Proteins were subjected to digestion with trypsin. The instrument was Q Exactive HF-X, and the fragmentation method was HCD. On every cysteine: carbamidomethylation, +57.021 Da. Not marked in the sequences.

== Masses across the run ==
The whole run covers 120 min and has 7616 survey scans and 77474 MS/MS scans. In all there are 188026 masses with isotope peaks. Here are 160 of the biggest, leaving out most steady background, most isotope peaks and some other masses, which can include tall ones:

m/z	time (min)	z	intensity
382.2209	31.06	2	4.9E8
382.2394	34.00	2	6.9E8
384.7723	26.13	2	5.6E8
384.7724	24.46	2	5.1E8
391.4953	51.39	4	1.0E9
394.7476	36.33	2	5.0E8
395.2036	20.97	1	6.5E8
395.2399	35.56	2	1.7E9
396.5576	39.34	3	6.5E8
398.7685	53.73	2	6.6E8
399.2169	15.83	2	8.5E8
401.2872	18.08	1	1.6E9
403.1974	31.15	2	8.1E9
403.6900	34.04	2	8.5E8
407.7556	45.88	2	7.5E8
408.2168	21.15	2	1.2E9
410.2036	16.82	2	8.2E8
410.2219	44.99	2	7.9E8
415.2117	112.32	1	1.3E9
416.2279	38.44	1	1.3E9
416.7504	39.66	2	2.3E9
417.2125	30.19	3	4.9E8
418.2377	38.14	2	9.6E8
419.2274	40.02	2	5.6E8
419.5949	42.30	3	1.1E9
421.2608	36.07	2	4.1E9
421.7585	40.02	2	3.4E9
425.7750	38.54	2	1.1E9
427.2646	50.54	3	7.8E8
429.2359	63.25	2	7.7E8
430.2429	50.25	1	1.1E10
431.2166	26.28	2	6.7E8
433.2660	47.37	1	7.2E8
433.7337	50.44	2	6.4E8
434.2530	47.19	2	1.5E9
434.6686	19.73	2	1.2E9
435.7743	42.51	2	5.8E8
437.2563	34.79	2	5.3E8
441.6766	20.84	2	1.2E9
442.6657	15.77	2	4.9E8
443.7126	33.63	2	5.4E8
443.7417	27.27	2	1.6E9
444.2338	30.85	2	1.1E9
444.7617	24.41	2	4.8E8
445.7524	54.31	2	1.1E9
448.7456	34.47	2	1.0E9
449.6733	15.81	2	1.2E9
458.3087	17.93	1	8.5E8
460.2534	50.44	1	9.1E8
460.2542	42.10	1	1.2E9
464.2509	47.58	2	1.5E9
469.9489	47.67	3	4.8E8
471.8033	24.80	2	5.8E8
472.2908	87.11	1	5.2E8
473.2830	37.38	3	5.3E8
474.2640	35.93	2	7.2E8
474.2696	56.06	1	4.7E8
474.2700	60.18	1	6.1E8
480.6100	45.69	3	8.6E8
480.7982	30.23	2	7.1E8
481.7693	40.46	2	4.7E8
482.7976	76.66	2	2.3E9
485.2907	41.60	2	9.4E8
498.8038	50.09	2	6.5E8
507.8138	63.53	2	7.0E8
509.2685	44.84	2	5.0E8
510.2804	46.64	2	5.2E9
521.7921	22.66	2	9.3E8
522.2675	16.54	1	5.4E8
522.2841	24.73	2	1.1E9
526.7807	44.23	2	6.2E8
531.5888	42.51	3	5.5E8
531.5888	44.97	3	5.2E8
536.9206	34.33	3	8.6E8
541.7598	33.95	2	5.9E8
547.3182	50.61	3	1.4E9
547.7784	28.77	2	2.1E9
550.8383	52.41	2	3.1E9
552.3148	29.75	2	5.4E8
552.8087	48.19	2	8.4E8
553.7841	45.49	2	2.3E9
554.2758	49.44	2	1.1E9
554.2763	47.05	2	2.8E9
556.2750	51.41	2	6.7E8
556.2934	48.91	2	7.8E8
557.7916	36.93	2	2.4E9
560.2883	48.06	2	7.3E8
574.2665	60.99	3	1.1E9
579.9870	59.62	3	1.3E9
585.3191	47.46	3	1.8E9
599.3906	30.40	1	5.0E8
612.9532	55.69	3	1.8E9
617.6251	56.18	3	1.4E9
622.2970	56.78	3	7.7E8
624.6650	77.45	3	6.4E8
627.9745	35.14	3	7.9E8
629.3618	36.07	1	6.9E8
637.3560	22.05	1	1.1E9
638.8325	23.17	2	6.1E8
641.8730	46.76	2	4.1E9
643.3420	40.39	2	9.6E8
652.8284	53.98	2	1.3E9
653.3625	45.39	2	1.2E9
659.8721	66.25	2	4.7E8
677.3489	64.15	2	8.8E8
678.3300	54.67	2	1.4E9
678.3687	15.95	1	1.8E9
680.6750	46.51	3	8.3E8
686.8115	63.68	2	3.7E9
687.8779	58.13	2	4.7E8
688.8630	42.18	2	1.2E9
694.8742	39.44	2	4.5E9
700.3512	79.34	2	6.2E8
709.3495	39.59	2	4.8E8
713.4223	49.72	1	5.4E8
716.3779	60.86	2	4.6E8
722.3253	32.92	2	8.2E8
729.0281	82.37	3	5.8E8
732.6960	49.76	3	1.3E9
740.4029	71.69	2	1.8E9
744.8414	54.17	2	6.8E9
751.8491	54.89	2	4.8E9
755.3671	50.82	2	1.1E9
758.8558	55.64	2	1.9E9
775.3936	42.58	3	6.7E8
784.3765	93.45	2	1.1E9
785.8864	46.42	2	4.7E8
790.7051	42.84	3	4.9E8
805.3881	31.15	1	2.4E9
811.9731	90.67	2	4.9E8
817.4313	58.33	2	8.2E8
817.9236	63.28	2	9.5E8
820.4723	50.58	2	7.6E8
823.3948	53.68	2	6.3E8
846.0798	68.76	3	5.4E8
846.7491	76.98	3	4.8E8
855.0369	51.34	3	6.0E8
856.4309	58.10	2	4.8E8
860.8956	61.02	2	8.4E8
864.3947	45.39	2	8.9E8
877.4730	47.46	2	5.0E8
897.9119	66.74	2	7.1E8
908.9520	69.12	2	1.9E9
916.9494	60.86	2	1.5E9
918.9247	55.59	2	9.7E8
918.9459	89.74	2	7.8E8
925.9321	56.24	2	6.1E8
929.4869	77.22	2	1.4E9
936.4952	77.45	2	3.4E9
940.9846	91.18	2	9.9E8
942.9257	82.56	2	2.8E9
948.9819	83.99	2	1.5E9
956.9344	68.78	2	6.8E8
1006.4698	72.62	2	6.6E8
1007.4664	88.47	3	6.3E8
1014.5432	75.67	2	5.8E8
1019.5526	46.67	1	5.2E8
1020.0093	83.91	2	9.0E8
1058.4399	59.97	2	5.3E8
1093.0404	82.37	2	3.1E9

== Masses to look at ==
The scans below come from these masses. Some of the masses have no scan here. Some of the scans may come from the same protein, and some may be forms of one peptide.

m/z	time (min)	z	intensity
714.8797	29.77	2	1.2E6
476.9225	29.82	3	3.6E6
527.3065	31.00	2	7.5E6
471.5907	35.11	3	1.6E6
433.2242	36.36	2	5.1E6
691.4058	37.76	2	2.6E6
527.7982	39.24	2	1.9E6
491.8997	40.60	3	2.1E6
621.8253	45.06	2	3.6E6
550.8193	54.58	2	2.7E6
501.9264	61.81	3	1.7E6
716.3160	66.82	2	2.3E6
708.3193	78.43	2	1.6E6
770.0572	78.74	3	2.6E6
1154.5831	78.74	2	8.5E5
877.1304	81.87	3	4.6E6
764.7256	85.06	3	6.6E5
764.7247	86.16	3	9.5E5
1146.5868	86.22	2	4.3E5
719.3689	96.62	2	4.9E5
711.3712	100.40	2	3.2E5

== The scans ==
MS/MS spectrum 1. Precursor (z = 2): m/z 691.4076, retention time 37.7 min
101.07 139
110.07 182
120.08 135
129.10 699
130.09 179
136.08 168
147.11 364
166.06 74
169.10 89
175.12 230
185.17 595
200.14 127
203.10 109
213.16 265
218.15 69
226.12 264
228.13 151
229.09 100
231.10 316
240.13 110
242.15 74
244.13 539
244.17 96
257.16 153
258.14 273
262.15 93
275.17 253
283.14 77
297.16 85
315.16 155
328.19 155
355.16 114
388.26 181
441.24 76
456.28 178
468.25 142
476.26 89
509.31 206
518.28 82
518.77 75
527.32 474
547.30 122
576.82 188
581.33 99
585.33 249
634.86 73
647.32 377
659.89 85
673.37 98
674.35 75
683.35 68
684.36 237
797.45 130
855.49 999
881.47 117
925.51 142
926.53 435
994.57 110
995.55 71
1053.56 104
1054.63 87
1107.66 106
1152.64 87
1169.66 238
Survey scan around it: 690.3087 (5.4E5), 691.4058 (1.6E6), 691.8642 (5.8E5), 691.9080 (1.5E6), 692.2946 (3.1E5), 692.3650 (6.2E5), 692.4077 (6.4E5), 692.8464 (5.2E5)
Fragment matches: none
Candidate: none found

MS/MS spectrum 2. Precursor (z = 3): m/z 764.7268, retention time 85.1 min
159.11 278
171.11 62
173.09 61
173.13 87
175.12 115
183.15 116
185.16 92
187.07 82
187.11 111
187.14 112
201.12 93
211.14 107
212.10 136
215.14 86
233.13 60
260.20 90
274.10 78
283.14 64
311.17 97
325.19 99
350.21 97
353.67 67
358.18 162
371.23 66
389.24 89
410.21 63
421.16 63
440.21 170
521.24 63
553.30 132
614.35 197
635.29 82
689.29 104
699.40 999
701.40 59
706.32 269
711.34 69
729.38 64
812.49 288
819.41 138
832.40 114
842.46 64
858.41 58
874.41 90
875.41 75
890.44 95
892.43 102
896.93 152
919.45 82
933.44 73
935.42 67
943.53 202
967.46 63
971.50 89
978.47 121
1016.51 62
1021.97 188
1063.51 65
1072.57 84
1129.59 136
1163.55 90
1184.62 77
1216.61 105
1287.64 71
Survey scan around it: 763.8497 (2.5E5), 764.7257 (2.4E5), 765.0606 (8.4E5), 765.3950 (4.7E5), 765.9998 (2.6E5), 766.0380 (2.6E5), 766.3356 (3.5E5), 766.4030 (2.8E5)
Fragment matches:
- 260.20: y_2 +LK
- 389.24: y_3 +E
- 699.40: y_6 +PNV
- 350.21: y_6²⁺
- 812.49: y_7 +L
- 943.53: y_8 +M
- 1072.57: y_9 +E
- 1129.59: y_10 +G
- 1216.61: y_11 +S
- 1287.64: y_12 +A
- 171.11: b_2 +AV
- 892.43: b_8
- 371.23: y_3-H2O
- 874.41: b_8-H2O
- 875.41: b_8-NH3
- 274.10: internal SGE
- 311.17: internal PNV
- 325.19: internal LPN
- 440.21: internal PNVE
- 553.30: internal PNVEL
Candidate: AVP(ox)LM(ox)YNALASGEMLPNVELK [0.65]

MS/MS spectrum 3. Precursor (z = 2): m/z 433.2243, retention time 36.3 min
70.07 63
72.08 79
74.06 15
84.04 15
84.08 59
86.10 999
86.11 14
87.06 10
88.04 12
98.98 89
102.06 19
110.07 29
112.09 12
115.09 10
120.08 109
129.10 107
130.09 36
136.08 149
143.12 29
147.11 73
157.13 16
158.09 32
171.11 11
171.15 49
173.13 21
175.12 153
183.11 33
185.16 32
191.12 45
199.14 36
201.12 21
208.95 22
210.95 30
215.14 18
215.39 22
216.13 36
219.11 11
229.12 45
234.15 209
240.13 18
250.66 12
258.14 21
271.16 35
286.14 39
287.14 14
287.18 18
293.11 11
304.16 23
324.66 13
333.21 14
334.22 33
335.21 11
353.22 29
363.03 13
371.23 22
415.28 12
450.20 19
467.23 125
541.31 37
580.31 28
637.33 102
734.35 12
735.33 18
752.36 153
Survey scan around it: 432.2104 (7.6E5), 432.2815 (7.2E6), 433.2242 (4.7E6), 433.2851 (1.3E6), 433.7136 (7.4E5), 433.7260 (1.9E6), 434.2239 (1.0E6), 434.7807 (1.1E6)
Fragment matches:
- 147.11: y_1 +K
- 580.31: y_6
- 637.33: y_7 +G
- 229.12: b_2 +EV
- 286.14: b_3 +G
- 129.10: y_1-H2O
- 130.09: y_1-NH3
- 102.06: a_1
- 201.12: a_2
- 258.14: a_3
- 72.08: immonium V
- 84.04: immonium E-H2O
- 84.08: immonium K-NH3
- 136.08: immonium Y
Candidate: EVGAYAAGK [0.30]; alternatively ISTGSWSK [0.20]
Another sequence also explains some of the peaks.

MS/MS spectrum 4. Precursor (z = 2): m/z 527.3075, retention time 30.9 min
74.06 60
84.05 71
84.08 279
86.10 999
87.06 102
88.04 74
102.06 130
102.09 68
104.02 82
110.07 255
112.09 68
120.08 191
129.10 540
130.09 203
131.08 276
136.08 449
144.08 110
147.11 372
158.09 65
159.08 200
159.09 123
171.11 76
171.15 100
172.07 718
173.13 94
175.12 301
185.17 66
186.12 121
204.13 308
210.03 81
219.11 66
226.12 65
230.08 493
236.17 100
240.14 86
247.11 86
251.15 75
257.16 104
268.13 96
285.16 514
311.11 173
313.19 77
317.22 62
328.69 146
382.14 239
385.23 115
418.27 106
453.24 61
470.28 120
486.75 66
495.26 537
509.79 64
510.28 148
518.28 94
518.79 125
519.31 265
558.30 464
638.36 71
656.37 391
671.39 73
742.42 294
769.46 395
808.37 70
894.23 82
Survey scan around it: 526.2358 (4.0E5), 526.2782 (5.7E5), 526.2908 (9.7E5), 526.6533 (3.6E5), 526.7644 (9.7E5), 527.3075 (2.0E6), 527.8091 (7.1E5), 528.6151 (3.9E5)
Fragment matches:
- 147.11: y_1 +K
- 204.13: y_2 +G
- 317.22: y_3 +L
- 418.27: y_4 +T
- 519.31: y_5 +T
- 656.37: y_6 +H
- 328.69: y_6²⁺
- 769.46: y_7 +I
- 385.23: y_7²⁺
- 470.28: y_9²⁺ +GI
- 172.07: b_2 +NG
- 285.16: b_3 +I
- 129.10: y_1-H2O
- 130.09: y_1-NH3
- 186.12: y_2-H2O
- 638.36: y_6-H2O
- 268.13: b_3-NH3
- 87.06: a_1
- 144.08: a_2
- 257.16: a_3
- 518.79: prec-NH3²⁺
- 171.11: internal GI
- 251.15: internal IH
- 453.24: internal IHTT
- 74.06: immonium T
- 84.08: immonium K-NH3
- 86.10: immonium L/I
- 110.07: immonium H
Candidate: NGIIHTTLGK [0.99]

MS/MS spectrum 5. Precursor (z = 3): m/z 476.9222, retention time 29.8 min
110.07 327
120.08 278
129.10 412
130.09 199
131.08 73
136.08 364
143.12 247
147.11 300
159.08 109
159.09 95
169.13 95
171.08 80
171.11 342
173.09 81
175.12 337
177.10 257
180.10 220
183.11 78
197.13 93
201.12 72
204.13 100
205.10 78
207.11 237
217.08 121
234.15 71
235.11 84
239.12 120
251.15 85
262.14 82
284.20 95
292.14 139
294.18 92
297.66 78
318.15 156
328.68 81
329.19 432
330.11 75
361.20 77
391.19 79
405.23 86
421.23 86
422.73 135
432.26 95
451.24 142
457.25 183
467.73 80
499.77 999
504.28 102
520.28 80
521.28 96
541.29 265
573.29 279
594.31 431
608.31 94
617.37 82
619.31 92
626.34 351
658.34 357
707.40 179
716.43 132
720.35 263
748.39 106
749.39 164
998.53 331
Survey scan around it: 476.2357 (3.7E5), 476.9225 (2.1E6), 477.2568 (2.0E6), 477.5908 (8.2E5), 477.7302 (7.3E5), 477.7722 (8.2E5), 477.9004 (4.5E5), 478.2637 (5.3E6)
Fragment matches:
- 175.12: y_1 +R
- 329.19: y_3 +PG
- 457.25: y_4 +Q
- 594.31: y_5 +H
- 297.66: y_5²⁺
- 707.40: y_6 +I
- 422.73: y_7²⁺ +H
- 451.24: y_8²⁺ +G
- 998.53: y_9 +P
- 499.77: y_9²⁺
- 573.29: y_10²⁺ +M(ox)
- 658.34: y_12²⁺ +GI
- 171.11: b_2 +IG
- 284.20: b_3 +I
- 541.29: y_10-CH4SO²⁺
- 626.34: y_12-CH4SO²⁺
- 619.31: b_12-NH3²⁺
- 143.12: a_2
- 251.15: internal HI
- 292.14: internal PGH
- 318.15: internal GIM(ox)
- 405.23: internal PGHI
- 110.07: immonium H
Candidate: IGIM(ox)PGHIHQPGR [0.99]

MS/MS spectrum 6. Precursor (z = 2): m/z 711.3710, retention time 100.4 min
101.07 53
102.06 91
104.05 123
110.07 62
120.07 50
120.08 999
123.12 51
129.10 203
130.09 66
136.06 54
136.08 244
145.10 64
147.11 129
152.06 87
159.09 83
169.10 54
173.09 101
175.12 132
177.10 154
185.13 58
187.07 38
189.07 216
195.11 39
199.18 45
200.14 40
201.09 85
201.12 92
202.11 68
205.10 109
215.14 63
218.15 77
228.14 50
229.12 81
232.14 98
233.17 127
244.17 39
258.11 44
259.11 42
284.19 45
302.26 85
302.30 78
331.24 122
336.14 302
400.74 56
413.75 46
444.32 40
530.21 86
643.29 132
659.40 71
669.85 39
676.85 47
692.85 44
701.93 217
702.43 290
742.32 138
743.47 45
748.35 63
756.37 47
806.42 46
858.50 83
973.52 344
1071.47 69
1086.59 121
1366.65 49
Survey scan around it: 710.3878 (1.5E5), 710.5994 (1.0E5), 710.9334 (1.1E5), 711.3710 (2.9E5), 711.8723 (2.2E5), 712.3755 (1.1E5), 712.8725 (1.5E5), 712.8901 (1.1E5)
Fragment matches:
- 147.11: y_1 +K
- 218.15: y_2 +A
- 331.24: y_3 +L
- 444.32: y_4 +I
- 743.47: y_7 +VEA
- 858.50: y_8 +D
- 973.52: y_9 +D
- 189.07: b_2 +MG
- 336.14: b_3 +F
- 129.10: y_1-H2O
- 130.09: y_1-NH3
- 200.14: y_2-H2O
- 201.12: y_2-NH3
- 102.06: immonium E
- 104.05: immonium M
- 120.08: immonium F
Candidate: MGFIDDVEAILAK [0.99]

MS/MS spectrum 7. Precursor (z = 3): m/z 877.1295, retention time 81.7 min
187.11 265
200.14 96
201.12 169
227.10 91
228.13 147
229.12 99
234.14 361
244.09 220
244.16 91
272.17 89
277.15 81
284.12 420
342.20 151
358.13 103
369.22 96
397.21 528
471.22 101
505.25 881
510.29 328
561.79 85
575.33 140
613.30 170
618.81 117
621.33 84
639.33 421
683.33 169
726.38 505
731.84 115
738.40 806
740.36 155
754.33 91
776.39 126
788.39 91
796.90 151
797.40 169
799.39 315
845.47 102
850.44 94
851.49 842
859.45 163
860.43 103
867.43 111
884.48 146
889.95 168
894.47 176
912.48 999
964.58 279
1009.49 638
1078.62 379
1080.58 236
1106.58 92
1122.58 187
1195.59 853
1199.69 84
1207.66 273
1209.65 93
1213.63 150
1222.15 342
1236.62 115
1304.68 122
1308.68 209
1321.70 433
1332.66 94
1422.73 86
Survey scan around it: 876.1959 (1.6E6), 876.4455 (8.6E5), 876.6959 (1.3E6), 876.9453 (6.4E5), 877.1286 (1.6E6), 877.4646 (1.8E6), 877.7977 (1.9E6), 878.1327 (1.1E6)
Fragment matches:
- 234.14: y_2 +SK
- 397.21: y_3 +Y
- 510.29: y_4 +L
- 639.33: y_5 +E
- 738.40: y_6 +V
- 851.49: y_7 +I
- 1078.62: y_9 +NL
- 1207.66: y_10 +E
- 1321.70: y_11 +N
- 859.45: y_15²⁺
- 1222.15: y_21²⁺
- 187.11: b_2 +SV
- 799.39: b_7
- 912.48: b_8 +L
- 1195.59: b_11 +PAD
- 1308.68: b_12 +I
- 1422.73: b_13 +N
- 776.39: b_14²⁺ +E
- 889.95: b_16²⁺ +NL
- 621.33: y_5-H2O
- 1304.68: y_11-NH3
- 1213.63: y_21-NH3²⁺
- 894.47: b_8-H2O
- 884.48: a_8
- 200.14: internal IN-CO
- 201.12: internal DI-CO
- 227.10: internal PE
- 228.13: internal IN
- 229.12: internal DI
- 244.09: internal NE
- 277.15: internal LY
- 284.12: internal PAD
- 342.20: internal IVE
- 358.13: internal NEN
- 471.22: internal INEN
- 613.30: internal PERTE
- 726.38: internal PERTEL
Candidate: SVPERTELPADINENLIVELYSK [0.99]

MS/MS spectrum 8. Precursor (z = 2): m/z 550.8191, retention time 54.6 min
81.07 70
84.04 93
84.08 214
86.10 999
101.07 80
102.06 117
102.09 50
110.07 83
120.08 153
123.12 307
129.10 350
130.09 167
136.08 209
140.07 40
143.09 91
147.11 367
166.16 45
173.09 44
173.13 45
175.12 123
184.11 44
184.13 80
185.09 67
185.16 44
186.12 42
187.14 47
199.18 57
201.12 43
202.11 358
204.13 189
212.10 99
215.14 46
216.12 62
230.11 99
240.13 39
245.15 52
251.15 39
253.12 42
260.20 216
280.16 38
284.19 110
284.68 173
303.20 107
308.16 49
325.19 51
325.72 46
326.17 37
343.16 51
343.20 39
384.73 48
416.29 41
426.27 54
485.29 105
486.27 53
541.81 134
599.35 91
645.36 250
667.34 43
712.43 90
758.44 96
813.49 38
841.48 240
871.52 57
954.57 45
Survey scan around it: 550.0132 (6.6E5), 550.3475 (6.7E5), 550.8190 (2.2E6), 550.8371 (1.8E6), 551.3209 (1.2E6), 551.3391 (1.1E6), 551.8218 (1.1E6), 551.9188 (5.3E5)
Fragment matches:
- 147.11: y_1 +K
- 204.13: y_2 +G
- 303.20: y_3 +V
- 416.29: y_4 +I
- 645.36: y_7 +GGD
- 758.44: y_8 +L
- 871.52: y_9 +L
- 230.11: b_2 +QT
- 343.20: b_3 +L
- 129.10: y_1-H2O
- 130.09: y_1-NH3
- 186.12: y_2-H2O
- 954.57: y_10-H2O
- 212.10: b_2-H2O
- 325.19: b_3-H2O
- 326.17: b_3-NH3
- 667.34: b_7-H2O
- 101.07: a_1
- 541.81: prec-H2O²⁺
- 343.16: internal LGGD
- 84.04: immonium Q-NH3
- 84.08: immonium K-NH3
- 86.10: immonium L/I
Candidate: QTLLGGDIVGK [0.99]

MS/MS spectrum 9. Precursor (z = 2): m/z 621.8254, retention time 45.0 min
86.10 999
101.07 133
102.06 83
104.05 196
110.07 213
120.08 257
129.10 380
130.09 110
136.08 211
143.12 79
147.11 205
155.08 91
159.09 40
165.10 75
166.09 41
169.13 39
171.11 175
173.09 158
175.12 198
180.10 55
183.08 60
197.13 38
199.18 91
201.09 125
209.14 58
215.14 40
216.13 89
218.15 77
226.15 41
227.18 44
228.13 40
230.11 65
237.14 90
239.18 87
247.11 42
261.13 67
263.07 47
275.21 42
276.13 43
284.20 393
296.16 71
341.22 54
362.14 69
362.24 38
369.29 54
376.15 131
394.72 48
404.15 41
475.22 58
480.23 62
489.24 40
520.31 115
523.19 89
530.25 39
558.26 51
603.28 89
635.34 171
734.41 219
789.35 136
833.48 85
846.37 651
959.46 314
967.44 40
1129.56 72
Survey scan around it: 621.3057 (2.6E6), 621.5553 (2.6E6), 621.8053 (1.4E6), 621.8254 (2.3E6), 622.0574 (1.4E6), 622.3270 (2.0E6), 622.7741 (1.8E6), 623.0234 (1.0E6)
Fragment matches:
- 175.12: y_1 +R
- 489.24: y_4 +AQD
- 603.28: y_5 +N
- 789.35: y_7 +GE
- 846.37: y_8 +G
- 959.46: y_9 +L
- 480.23: y_9²⁺
- 1129.56: y_11 +GI
- 171.11: b_2 +IG
- 284.20: b_3 +I
- 143.12: a_2
- 228.13: internal LGG
- 341.22: internal GILG
- 86.10: immonium L/I
- 101.07: immonium Q
- 102.06: immonium E
Candidate: IGILGGENAQDR [0.99]
Likely co-fragmented peptide: EALM(ox)TTVHAM(ox)TATQMVVDGTSKK (4+, m/z 621.30): y_1 147.11, b_2 201.09, y_2 275.21, y_3 362.24, y_5 520.31, y_6 635.34, y_7 734.41, y_8 833.48

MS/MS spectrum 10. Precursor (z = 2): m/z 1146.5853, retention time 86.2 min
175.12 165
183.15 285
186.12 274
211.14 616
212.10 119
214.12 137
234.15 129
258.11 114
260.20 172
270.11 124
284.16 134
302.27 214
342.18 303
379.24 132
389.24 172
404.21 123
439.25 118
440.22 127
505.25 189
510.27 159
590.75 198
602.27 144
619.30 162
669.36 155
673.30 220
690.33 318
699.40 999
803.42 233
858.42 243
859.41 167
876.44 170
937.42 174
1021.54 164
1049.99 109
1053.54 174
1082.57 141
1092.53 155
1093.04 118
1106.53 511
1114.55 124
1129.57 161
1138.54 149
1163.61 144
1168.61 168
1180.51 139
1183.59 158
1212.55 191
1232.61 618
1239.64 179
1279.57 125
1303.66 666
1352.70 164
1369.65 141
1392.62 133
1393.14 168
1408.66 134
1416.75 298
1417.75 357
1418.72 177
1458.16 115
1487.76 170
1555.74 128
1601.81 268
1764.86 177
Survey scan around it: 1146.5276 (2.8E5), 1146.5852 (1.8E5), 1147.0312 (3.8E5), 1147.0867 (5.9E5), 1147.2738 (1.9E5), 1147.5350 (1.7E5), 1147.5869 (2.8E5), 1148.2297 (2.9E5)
Fragment matches:
- 260.20: y_2 +LK
- 389.24: y_3 +E
- 699.40: y_6 +PNV
- 1232.61: y_11
- 1303.66: y_12 +A
- 1416.75: y_13 +L
- 1487.76: y_14 +A
- 1601.81: y_15 +N
- 1764.86: y_16 +Y
- 876.44: b_8
- 510.27: b_5-H2O
- 858.42: b_8-H2O
- 859.41: b_8-NH3
- 1129.57: b_11-H2O
- 440.22: internal PNVE
- 1417.75: y_13 iso1
Candidate: AVPLM(ox)YNALASGEM(ox)LPNVELK [0.90]

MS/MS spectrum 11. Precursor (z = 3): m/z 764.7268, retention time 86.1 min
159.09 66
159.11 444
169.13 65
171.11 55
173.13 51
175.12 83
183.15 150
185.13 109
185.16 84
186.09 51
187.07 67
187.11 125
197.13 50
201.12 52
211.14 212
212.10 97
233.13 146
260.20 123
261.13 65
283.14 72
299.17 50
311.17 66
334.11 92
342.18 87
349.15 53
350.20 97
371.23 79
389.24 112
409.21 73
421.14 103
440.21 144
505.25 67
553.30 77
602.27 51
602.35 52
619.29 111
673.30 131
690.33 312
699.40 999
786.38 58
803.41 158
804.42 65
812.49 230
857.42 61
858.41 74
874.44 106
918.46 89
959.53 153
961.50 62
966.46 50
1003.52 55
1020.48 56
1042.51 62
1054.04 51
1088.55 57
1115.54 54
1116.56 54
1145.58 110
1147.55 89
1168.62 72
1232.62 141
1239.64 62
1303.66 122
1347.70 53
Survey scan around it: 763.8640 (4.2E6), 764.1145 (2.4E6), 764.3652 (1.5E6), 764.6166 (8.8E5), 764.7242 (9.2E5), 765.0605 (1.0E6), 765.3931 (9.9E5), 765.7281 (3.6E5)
The same neutral mass as scan 10, in a different charge state and at about the same time. The peaks in common include that scan's y_2, y_3, y_6, y_11 and y_12.
Fragment matches:
- 260.20: y_2 +LK
- 389.24: y_3 +E
- 602.35: y_5 +NV
- 699.40: y_6 +P
- 350.20: y_6²⁺
- 812.49: y_7 +L
- 959.53: y_8 +M(ox)
- 1145.58: y_10 +GE
- 1232.62: y_11 +S
- 1303.66: y_12 +A
- 171.11: b_2 +AV
- 371.23: y_3-H2O
- 1168.62: y_11-CH4SO
- 874.44: y_16-NH3²⁺
- 858.41: b_8-H2O
- 299.17: internal NAL
- 311.17: internal PNV
- 334.11: internal GEM(ox)
- 349.15: internal YNA
- 421.14: internal SGEM(ox)
- 440.21: internal PNVE
- 553.30: internal PNVEL
Candidate: AVPLM(ox)YNALASGEM(ox)LPNVELK [0.99]

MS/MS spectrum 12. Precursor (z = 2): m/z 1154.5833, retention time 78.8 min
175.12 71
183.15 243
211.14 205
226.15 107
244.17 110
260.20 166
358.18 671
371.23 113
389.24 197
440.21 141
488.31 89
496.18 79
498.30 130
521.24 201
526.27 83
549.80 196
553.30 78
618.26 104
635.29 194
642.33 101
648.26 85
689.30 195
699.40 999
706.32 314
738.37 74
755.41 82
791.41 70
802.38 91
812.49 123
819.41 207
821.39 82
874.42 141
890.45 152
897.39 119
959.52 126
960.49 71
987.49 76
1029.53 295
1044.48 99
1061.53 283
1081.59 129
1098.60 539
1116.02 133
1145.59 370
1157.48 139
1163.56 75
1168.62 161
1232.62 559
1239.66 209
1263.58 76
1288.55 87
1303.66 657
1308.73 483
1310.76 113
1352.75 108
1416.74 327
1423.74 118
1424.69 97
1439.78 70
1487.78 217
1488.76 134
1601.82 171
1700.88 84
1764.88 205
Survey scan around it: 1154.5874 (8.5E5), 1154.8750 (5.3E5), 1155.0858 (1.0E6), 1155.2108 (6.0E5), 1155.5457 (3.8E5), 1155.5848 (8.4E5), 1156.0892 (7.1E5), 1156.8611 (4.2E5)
Compared with scan 11, this peptide measures about 15.99 Da heavier. Recurring here: that scan's y_2, y_3, y_6, y_7, y_8, y_10, y_11 and y_12.
Fragment matches:
- 260.20: y_2 +LK
- 389.24: y_3 +E
- 488.31: y_4 +V
- 699.40: y_6 +PN
- 812.49: y_7 +L
- 959.52: y_8 +M(ox)
- 1145.59: y_10 +GE
- 1232.62: y_11 +S
- 1303.66: y_12 +A
- 1416.74: y_13 +L
- 1487.78: y_14 +A
- 1601.82: y_15 +N
- 1764.88: y_16 +Y
- 821.39: b_7
- 371.23: y_3-H2O
- 1081.59: y_10-CH4SO
- 1168.62: y_11-CH4SO
- 1239.66: y_12-CH4SO
- 1352.75: y_13-CH4SO
- 1700.88: y_16-CH4SO
- 526.27: b_5-H2O
- 874.42: b_8-H2O
- 987.49: b_9-H2O
- 358.18: internal M(ox)LP
- 440.21: internal PNVE
- 553.30: internal PNVEL
Candidate: AVPLM(diox)YNALASGEM(ox)LPNVELK [0.85]

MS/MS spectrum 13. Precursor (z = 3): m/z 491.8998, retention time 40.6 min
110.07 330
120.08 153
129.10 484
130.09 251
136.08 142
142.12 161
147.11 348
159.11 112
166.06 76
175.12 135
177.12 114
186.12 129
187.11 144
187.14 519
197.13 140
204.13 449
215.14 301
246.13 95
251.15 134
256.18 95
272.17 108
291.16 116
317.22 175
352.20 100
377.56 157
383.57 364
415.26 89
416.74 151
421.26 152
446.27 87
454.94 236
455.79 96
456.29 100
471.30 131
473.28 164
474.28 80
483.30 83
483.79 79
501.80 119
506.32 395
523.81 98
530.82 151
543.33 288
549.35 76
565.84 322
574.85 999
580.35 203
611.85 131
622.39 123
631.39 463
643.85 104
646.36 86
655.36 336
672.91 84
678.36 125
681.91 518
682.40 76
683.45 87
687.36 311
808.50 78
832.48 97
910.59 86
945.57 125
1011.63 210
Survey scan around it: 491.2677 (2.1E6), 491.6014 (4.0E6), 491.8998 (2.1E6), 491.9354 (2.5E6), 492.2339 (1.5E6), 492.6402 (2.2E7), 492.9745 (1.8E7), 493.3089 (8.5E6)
Fragment matches:
- 147.11: y_1 +K
- 317.22: y_3 +GI
- 159.11: y_3²⁺
- 471.30: y_5 +PG
- 129.10: y_1-H2O
- 130.09: y_1-NH3
- 110.07: immonium H
- 120.08: immonium F
- 136.08: immonium Y
Candidate: M(ox)YYSHTGFPGGIK [0.85]; alternatively M(ox)YYSHTGFPGIGK [0.05]
The peaks leave doubt about the order of one residue pair.

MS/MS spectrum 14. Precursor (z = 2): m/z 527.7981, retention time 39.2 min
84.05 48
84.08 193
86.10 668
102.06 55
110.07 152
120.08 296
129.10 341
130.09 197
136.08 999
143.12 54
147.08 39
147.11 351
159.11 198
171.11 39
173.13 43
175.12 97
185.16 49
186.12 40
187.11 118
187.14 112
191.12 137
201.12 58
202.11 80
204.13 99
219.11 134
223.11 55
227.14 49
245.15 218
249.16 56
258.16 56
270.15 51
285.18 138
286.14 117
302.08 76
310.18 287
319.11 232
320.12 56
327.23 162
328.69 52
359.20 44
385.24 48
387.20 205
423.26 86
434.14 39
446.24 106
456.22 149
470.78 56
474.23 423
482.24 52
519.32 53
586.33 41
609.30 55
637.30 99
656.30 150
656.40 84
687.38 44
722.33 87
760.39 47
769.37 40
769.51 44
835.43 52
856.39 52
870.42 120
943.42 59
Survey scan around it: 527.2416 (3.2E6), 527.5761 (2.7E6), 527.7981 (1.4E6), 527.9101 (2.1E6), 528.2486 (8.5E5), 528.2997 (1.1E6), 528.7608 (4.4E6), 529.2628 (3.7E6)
Against scan 4, this peptide measures about 0.98 Da heavier. Shared peaks include that scan's y_1, y_2 and y_6²⁺. Moved by the same mass: that scan's b_3 to 286.14.
Fragment matches:
- 147.11: y_1 +K
- 204.13: y_2 +G
- 328.69: y_6²⁺
- 286.14: b_3 +N(deam)GI
- 129.10: y_1-H2O
- 130.09: y_1-NH3
- 186.12: y_2-H2O
- 187.11: y_2-NH3
- 446.24: b_9-NH3²⁺
- 84.08: immonium K-NH3
- 86.10: immonium L/I
- 110.07: immonium H
Candidate: N(deam)GIIHTTLGK [0.90]

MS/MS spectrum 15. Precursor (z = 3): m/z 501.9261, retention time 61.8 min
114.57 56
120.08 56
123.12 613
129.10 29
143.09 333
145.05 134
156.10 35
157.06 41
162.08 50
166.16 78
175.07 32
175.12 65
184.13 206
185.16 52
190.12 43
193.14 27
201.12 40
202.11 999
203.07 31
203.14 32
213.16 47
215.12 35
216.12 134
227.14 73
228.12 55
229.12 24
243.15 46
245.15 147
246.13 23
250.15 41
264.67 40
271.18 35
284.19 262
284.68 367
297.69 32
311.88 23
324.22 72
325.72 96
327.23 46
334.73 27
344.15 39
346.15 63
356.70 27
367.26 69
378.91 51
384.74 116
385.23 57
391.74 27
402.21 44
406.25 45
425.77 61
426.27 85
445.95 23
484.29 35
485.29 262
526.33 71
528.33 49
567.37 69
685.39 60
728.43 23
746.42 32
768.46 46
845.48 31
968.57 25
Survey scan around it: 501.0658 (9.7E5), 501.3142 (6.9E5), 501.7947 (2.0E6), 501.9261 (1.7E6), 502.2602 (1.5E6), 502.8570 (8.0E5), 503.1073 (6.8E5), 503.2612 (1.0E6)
Fragment matches:
- 746.42: y_6
- 845.48: y_7 +V
- 203.07: b_2 +SD
- 129.10: y_1-H2O
- 175.07: a_2
Candidate: SDLDDIVENSLRK [0.40]

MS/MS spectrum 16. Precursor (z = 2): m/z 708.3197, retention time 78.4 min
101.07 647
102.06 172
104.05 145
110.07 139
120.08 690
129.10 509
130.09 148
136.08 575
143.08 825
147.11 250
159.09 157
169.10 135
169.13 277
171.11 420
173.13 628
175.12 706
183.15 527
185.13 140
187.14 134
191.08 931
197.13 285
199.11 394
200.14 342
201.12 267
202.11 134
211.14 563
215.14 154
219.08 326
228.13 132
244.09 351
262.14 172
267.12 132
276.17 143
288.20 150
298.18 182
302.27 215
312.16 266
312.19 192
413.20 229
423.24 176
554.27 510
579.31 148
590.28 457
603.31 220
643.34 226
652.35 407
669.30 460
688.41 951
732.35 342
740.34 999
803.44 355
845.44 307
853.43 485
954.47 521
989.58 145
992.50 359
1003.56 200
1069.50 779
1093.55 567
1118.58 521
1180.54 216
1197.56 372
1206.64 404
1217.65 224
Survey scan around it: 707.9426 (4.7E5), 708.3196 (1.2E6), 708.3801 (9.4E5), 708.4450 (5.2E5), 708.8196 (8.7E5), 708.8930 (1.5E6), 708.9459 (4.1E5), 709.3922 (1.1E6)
Fragment matches:
- 175.12: y_1 +R
- 276.17: y_2 +T
- 423.24: y_3 +F
- 554.27: y_4 +M
- 669.30: y_5 +D
- 740.34: y_6 +A
- 853.43: y_7 +L
- 954.47: y_8 +T
- 1069.50: y_9 +D
- 1197.56: y_10 +Q
- 219.08: b_2 +SM
- 1180.54: y_10-NH3
- 590.28: y_10-H2O²⁺
- 191.08: a_2
- 101.07: immonium Q
- 104.05: immonium M
- 120.08: immonium F
Candidate: SMQDTLADMFTR [0.99]
Likely co-fragmented peptide: TPVDSIDPLFGVR (2+, m/z 708.38): b_2 199.11, b_3 298.18, b_4 413.20, y_6 688.41, y_7 803.44, y_9 1003.56, y_10 1118.58, y_11 1217.65

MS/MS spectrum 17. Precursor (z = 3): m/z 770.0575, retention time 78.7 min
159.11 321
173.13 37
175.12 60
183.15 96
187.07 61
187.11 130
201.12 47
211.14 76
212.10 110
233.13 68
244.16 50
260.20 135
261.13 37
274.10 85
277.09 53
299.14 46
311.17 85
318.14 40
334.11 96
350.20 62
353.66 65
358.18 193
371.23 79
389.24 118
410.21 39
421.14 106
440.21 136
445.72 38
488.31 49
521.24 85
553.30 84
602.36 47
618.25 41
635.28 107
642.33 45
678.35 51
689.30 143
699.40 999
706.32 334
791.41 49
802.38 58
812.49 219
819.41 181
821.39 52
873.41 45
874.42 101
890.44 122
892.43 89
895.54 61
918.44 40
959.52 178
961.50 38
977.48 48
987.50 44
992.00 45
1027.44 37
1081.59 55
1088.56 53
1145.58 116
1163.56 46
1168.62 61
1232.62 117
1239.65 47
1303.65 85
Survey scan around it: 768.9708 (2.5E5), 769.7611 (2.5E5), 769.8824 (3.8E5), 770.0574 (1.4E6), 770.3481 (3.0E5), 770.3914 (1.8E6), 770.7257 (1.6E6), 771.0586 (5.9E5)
The same neutral mass as scan 12, in a different charge state and at about the same time. Recurring here: scan 12's y_3, y_4, y_6, y_7, y_8, y_10, y_11 and y_12.
Fragment matches:
- 260.20: y_2 +LK
- 389.24: y_3 +E
- 488.31: y_4 +V
- 699.40: y_6 +PN
- 350.20: y_6²⁺
- 812.49: y_7 +L
- 959.52: y_8 +M(ox)
- 1088.56: y_9 +E
- 1145.58: y_10 +G
- 1232.62: y_11 +S
- 1303.65: y_12 +A
- 821.39: b_7
- 892.43: b_8 +A
- 1163.56: b_11 +LAS
- 371.23: y_3-H2O
- 1081.59: y_10-CH4SO
- 1168.62: y_11-CH4SO
- 874.42: b_8-H2O
- 987.50: b_9-H2O
- 274.10: internal SGE
- 311.17: internal PNV
- 334.11: internal GEM(ox)
- 358.18: internal M(ox)LP
- 421.14: internal SGEM(ox)
- 440.21: internal PNVE
- 553.30: internal PNVEL
Candidate: AVPLM(diox)YNALASGEM(ox)LPNVELK [0.80]

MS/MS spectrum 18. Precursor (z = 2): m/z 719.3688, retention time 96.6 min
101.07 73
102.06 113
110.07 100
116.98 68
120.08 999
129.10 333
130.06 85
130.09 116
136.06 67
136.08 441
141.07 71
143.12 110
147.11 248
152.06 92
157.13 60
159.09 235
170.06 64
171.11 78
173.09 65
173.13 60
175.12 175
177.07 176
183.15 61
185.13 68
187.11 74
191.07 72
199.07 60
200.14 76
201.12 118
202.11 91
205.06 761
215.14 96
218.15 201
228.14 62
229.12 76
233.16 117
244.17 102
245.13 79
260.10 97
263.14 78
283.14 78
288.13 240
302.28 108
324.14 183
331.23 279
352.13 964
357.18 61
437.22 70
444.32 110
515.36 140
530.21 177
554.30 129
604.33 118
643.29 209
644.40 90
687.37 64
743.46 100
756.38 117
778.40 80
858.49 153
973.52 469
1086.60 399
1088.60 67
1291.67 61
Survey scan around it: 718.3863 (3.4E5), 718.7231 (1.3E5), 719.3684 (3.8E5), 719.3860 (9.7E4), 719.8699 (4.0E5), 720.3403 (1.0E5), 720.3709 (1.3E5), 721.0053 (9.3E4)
Relative to scan 6, the neutral mass is about 16.00 Da heavier. The peaks in common include scan 6's y_1, y_2, y_3, y_4, y_7, y_8 and y_9. Shifted by that mass: that scan's b_2 to 205.06, b_3 to 352.13.
Fragment matches:
- 147.11: y_1 +K
- 218.15: y_2 +A
- 331.23: y_3 +L
- 444.32: y_4 +I
- 515.36: y_5 +A
- 644.40: y_6 +E
- 743.46: y_7 +V
- 858.49: y_8 +D
- 973.52: y_9 +D
- 1086.60: y_10 +I
- 205.06: b_2 +M(ox)G
- 352.13: b_3 +F
- 129.10: y_1-H2O
- 130.09: y_1-NH3
- 200.14: y_2-H2O
- 201.12: y_2-NH3
- 141.07: b_2-CH4SO
- 288.13: b_3-CH4SO
- 177.07: a_2
- 324.14: a_3
- 687.37: prec-CH4SO²⁺
- 157.13: internal AI-CO
- 185.13: internal AI
- 229.12: internal ID
- 102.06: immonium E
- 120.08: immonium F
Candidate: M(ox)GFIDDVEAILAK [0.99]

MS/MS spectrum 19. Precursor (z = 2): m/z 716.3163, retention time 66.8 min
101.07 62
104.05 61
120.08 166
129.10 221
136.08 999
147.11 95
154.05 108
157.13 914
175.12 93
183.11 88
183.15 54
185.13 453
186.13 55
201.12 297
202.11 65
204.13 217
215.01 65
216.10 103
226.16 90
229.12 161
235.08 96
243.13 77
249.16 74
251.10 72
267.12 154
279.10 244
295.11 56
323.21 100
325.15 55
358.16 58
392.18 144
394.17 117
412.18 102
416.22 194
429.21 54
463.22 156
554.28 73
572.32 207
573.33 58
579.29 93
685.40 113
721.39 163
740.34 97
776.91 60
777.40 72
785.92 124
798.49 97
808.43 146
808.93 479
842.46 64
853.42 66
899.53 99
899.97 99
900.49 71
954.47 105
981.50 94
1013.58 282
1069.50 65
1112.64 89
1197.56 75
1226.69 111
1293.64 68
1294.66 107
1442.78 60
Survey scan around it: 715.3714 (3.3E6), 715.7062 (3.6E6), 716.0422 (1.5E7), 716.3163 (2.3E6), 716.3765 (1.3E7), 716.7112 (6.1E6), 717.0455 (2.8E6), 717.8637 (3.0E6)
Compared with scan 16, this peptide measures about 15.99 Da heavier. The peaks in common include that scan's y_1, y_4, y_6, y_7, y_8, y_9 and y_10. Moved by the same mass: scan 16's b_2 to 235.08.
Fragment matches:
- 175.12: y_1 +R
- 554.28: y_4 +MFT
- 740.34: y_6 +AD
- 853.42: y_7 +L
- 954.47: y_8 +T
- 1069.50: y_9 +D
- 1197.56: y_10 +Q
- 235.08: b_2 +SM(ox)
- 101.07: immonium Q
- 104.05: immonium M
- 120.08: immonium F
Candidate: SM(ox)QDTLADMFTR [0.90]
Likely co-fragmented peptide: ALYDIESQNVNTLIRPDGK (3+, m/z 716.04): y_1 147.11, b_2 185.13, y_2 204.13, y_4 416.22, b_4 463.22, y_5 572.32, y_6 685.40, y_7 798.49, y_8 899.53, y_9 1013.58, y_10 1112.64, y_11 1226.69

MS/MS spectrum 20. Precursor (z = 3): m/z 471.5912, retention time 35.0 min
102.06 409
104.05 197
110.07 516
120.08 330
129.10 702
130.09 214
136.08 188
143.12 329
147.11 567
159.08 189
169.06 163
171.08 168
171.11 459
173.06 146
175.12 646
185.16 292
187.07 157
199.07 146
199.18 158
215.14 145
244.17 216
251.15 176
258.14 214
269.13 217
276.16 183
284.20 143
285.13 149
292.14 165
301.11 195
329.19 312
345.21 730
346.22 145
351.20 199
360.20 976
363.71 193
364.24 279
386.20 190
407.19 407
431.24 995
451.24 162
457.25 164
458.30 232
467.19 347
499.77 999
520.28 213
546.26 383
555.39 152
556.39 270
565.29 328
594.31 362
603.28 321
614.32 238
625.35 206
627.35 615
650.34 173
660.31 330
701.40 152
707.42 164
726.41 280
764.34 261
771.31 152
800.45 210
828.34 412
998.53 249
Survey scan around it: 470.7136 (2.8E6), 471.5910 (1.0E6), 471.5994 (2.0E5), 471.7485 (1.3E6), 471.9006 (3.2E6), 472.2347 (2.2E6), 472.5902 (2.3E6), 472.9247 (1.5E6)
Relative to scan 5, this peptide measures about 15.99 Da lighter. The peaks in common include that scan's b_3, y_1, y_3, y_4, y_5, y_8²⁺, y_9 and y_9²⁺. Moved by the same mass, divided by the ion's charge: that scan's y_10²⁺ to 565.29, y_12²⁺ to 650.34.
Fragment matches:
- 175.12: y_1 +R
- 329.19: y_3 +PG
- 457.25: y_4 +Q
- 594.31: y_5 +H
- 451.24: y_8²⁺ +GHI
- 998.53: y_9 +P
- 499.77: y_9²⁺
- 565.29: y_10²⁺ +M
- 650.34: y_12²⁺ +GI
- 171.11: b_2 +IG
- 284.20: b_3 +I
- 143.12: a_2
- 292.14: internal PGH
- 104.05: immonium M
- 110.07: immonium H
Candidate: IGIMPGHIHQPGR [0.99]
Likely co-fragmented peptide: LLHFNEGGDAGQR (3+, m/z 471.90): y_3 360.20, y_4 431.24, y_5 546.26, y_6 603.28, y_7 660.31

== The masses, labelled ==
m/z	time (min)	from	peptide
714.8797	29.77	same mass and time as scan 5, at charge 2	IGIM(ox)PGHIHQPGR
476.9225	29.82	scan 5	IGIM(ox)PGHIHQPGR
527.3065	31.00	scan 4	NGIIHTTLGK
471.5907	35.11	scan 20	IGIMPGHIHQPGR
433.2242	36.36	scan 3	EVGAYAAGK (only a guess)
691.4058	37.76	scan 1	unknown
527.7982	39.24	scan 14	N(deam)GIIHTTLGK
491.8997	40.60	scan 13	M(ox)YYSHTGFPGGIK
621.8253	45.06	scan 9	IGILGGENAQDR
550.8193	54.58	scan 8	QTLLGGDIVGK
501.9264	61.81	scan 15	SDLDDIVENSLRK (only a guess)
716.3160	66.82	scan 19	SM(ox)QDTLADMFTR
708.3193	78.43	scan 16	SMQDTLADMFTR
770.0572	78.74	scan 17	AVPLM(diox)YNALASGEM(ox)LPNVELK (uncertain)
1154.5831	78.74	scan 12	AVPLM(diox)YNALASGEM(ox)LPNVELK
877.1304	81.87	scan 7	SVPERTELPADINENLIVELYSK
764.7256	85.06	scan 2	AVP(ox)LM(ox)YNALASGEMLPNVELK (uncertain)
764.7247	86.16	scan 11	AVPLM(ox)YNALASGEM(ox)LPNVELK
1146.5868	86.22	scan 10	AVPLM(ox)YNALASGEM(ox)LPNVELK
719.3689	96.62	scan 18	M(ox)GFIDDVEAILAK
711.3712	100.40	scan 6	MGFIDDVEAILAK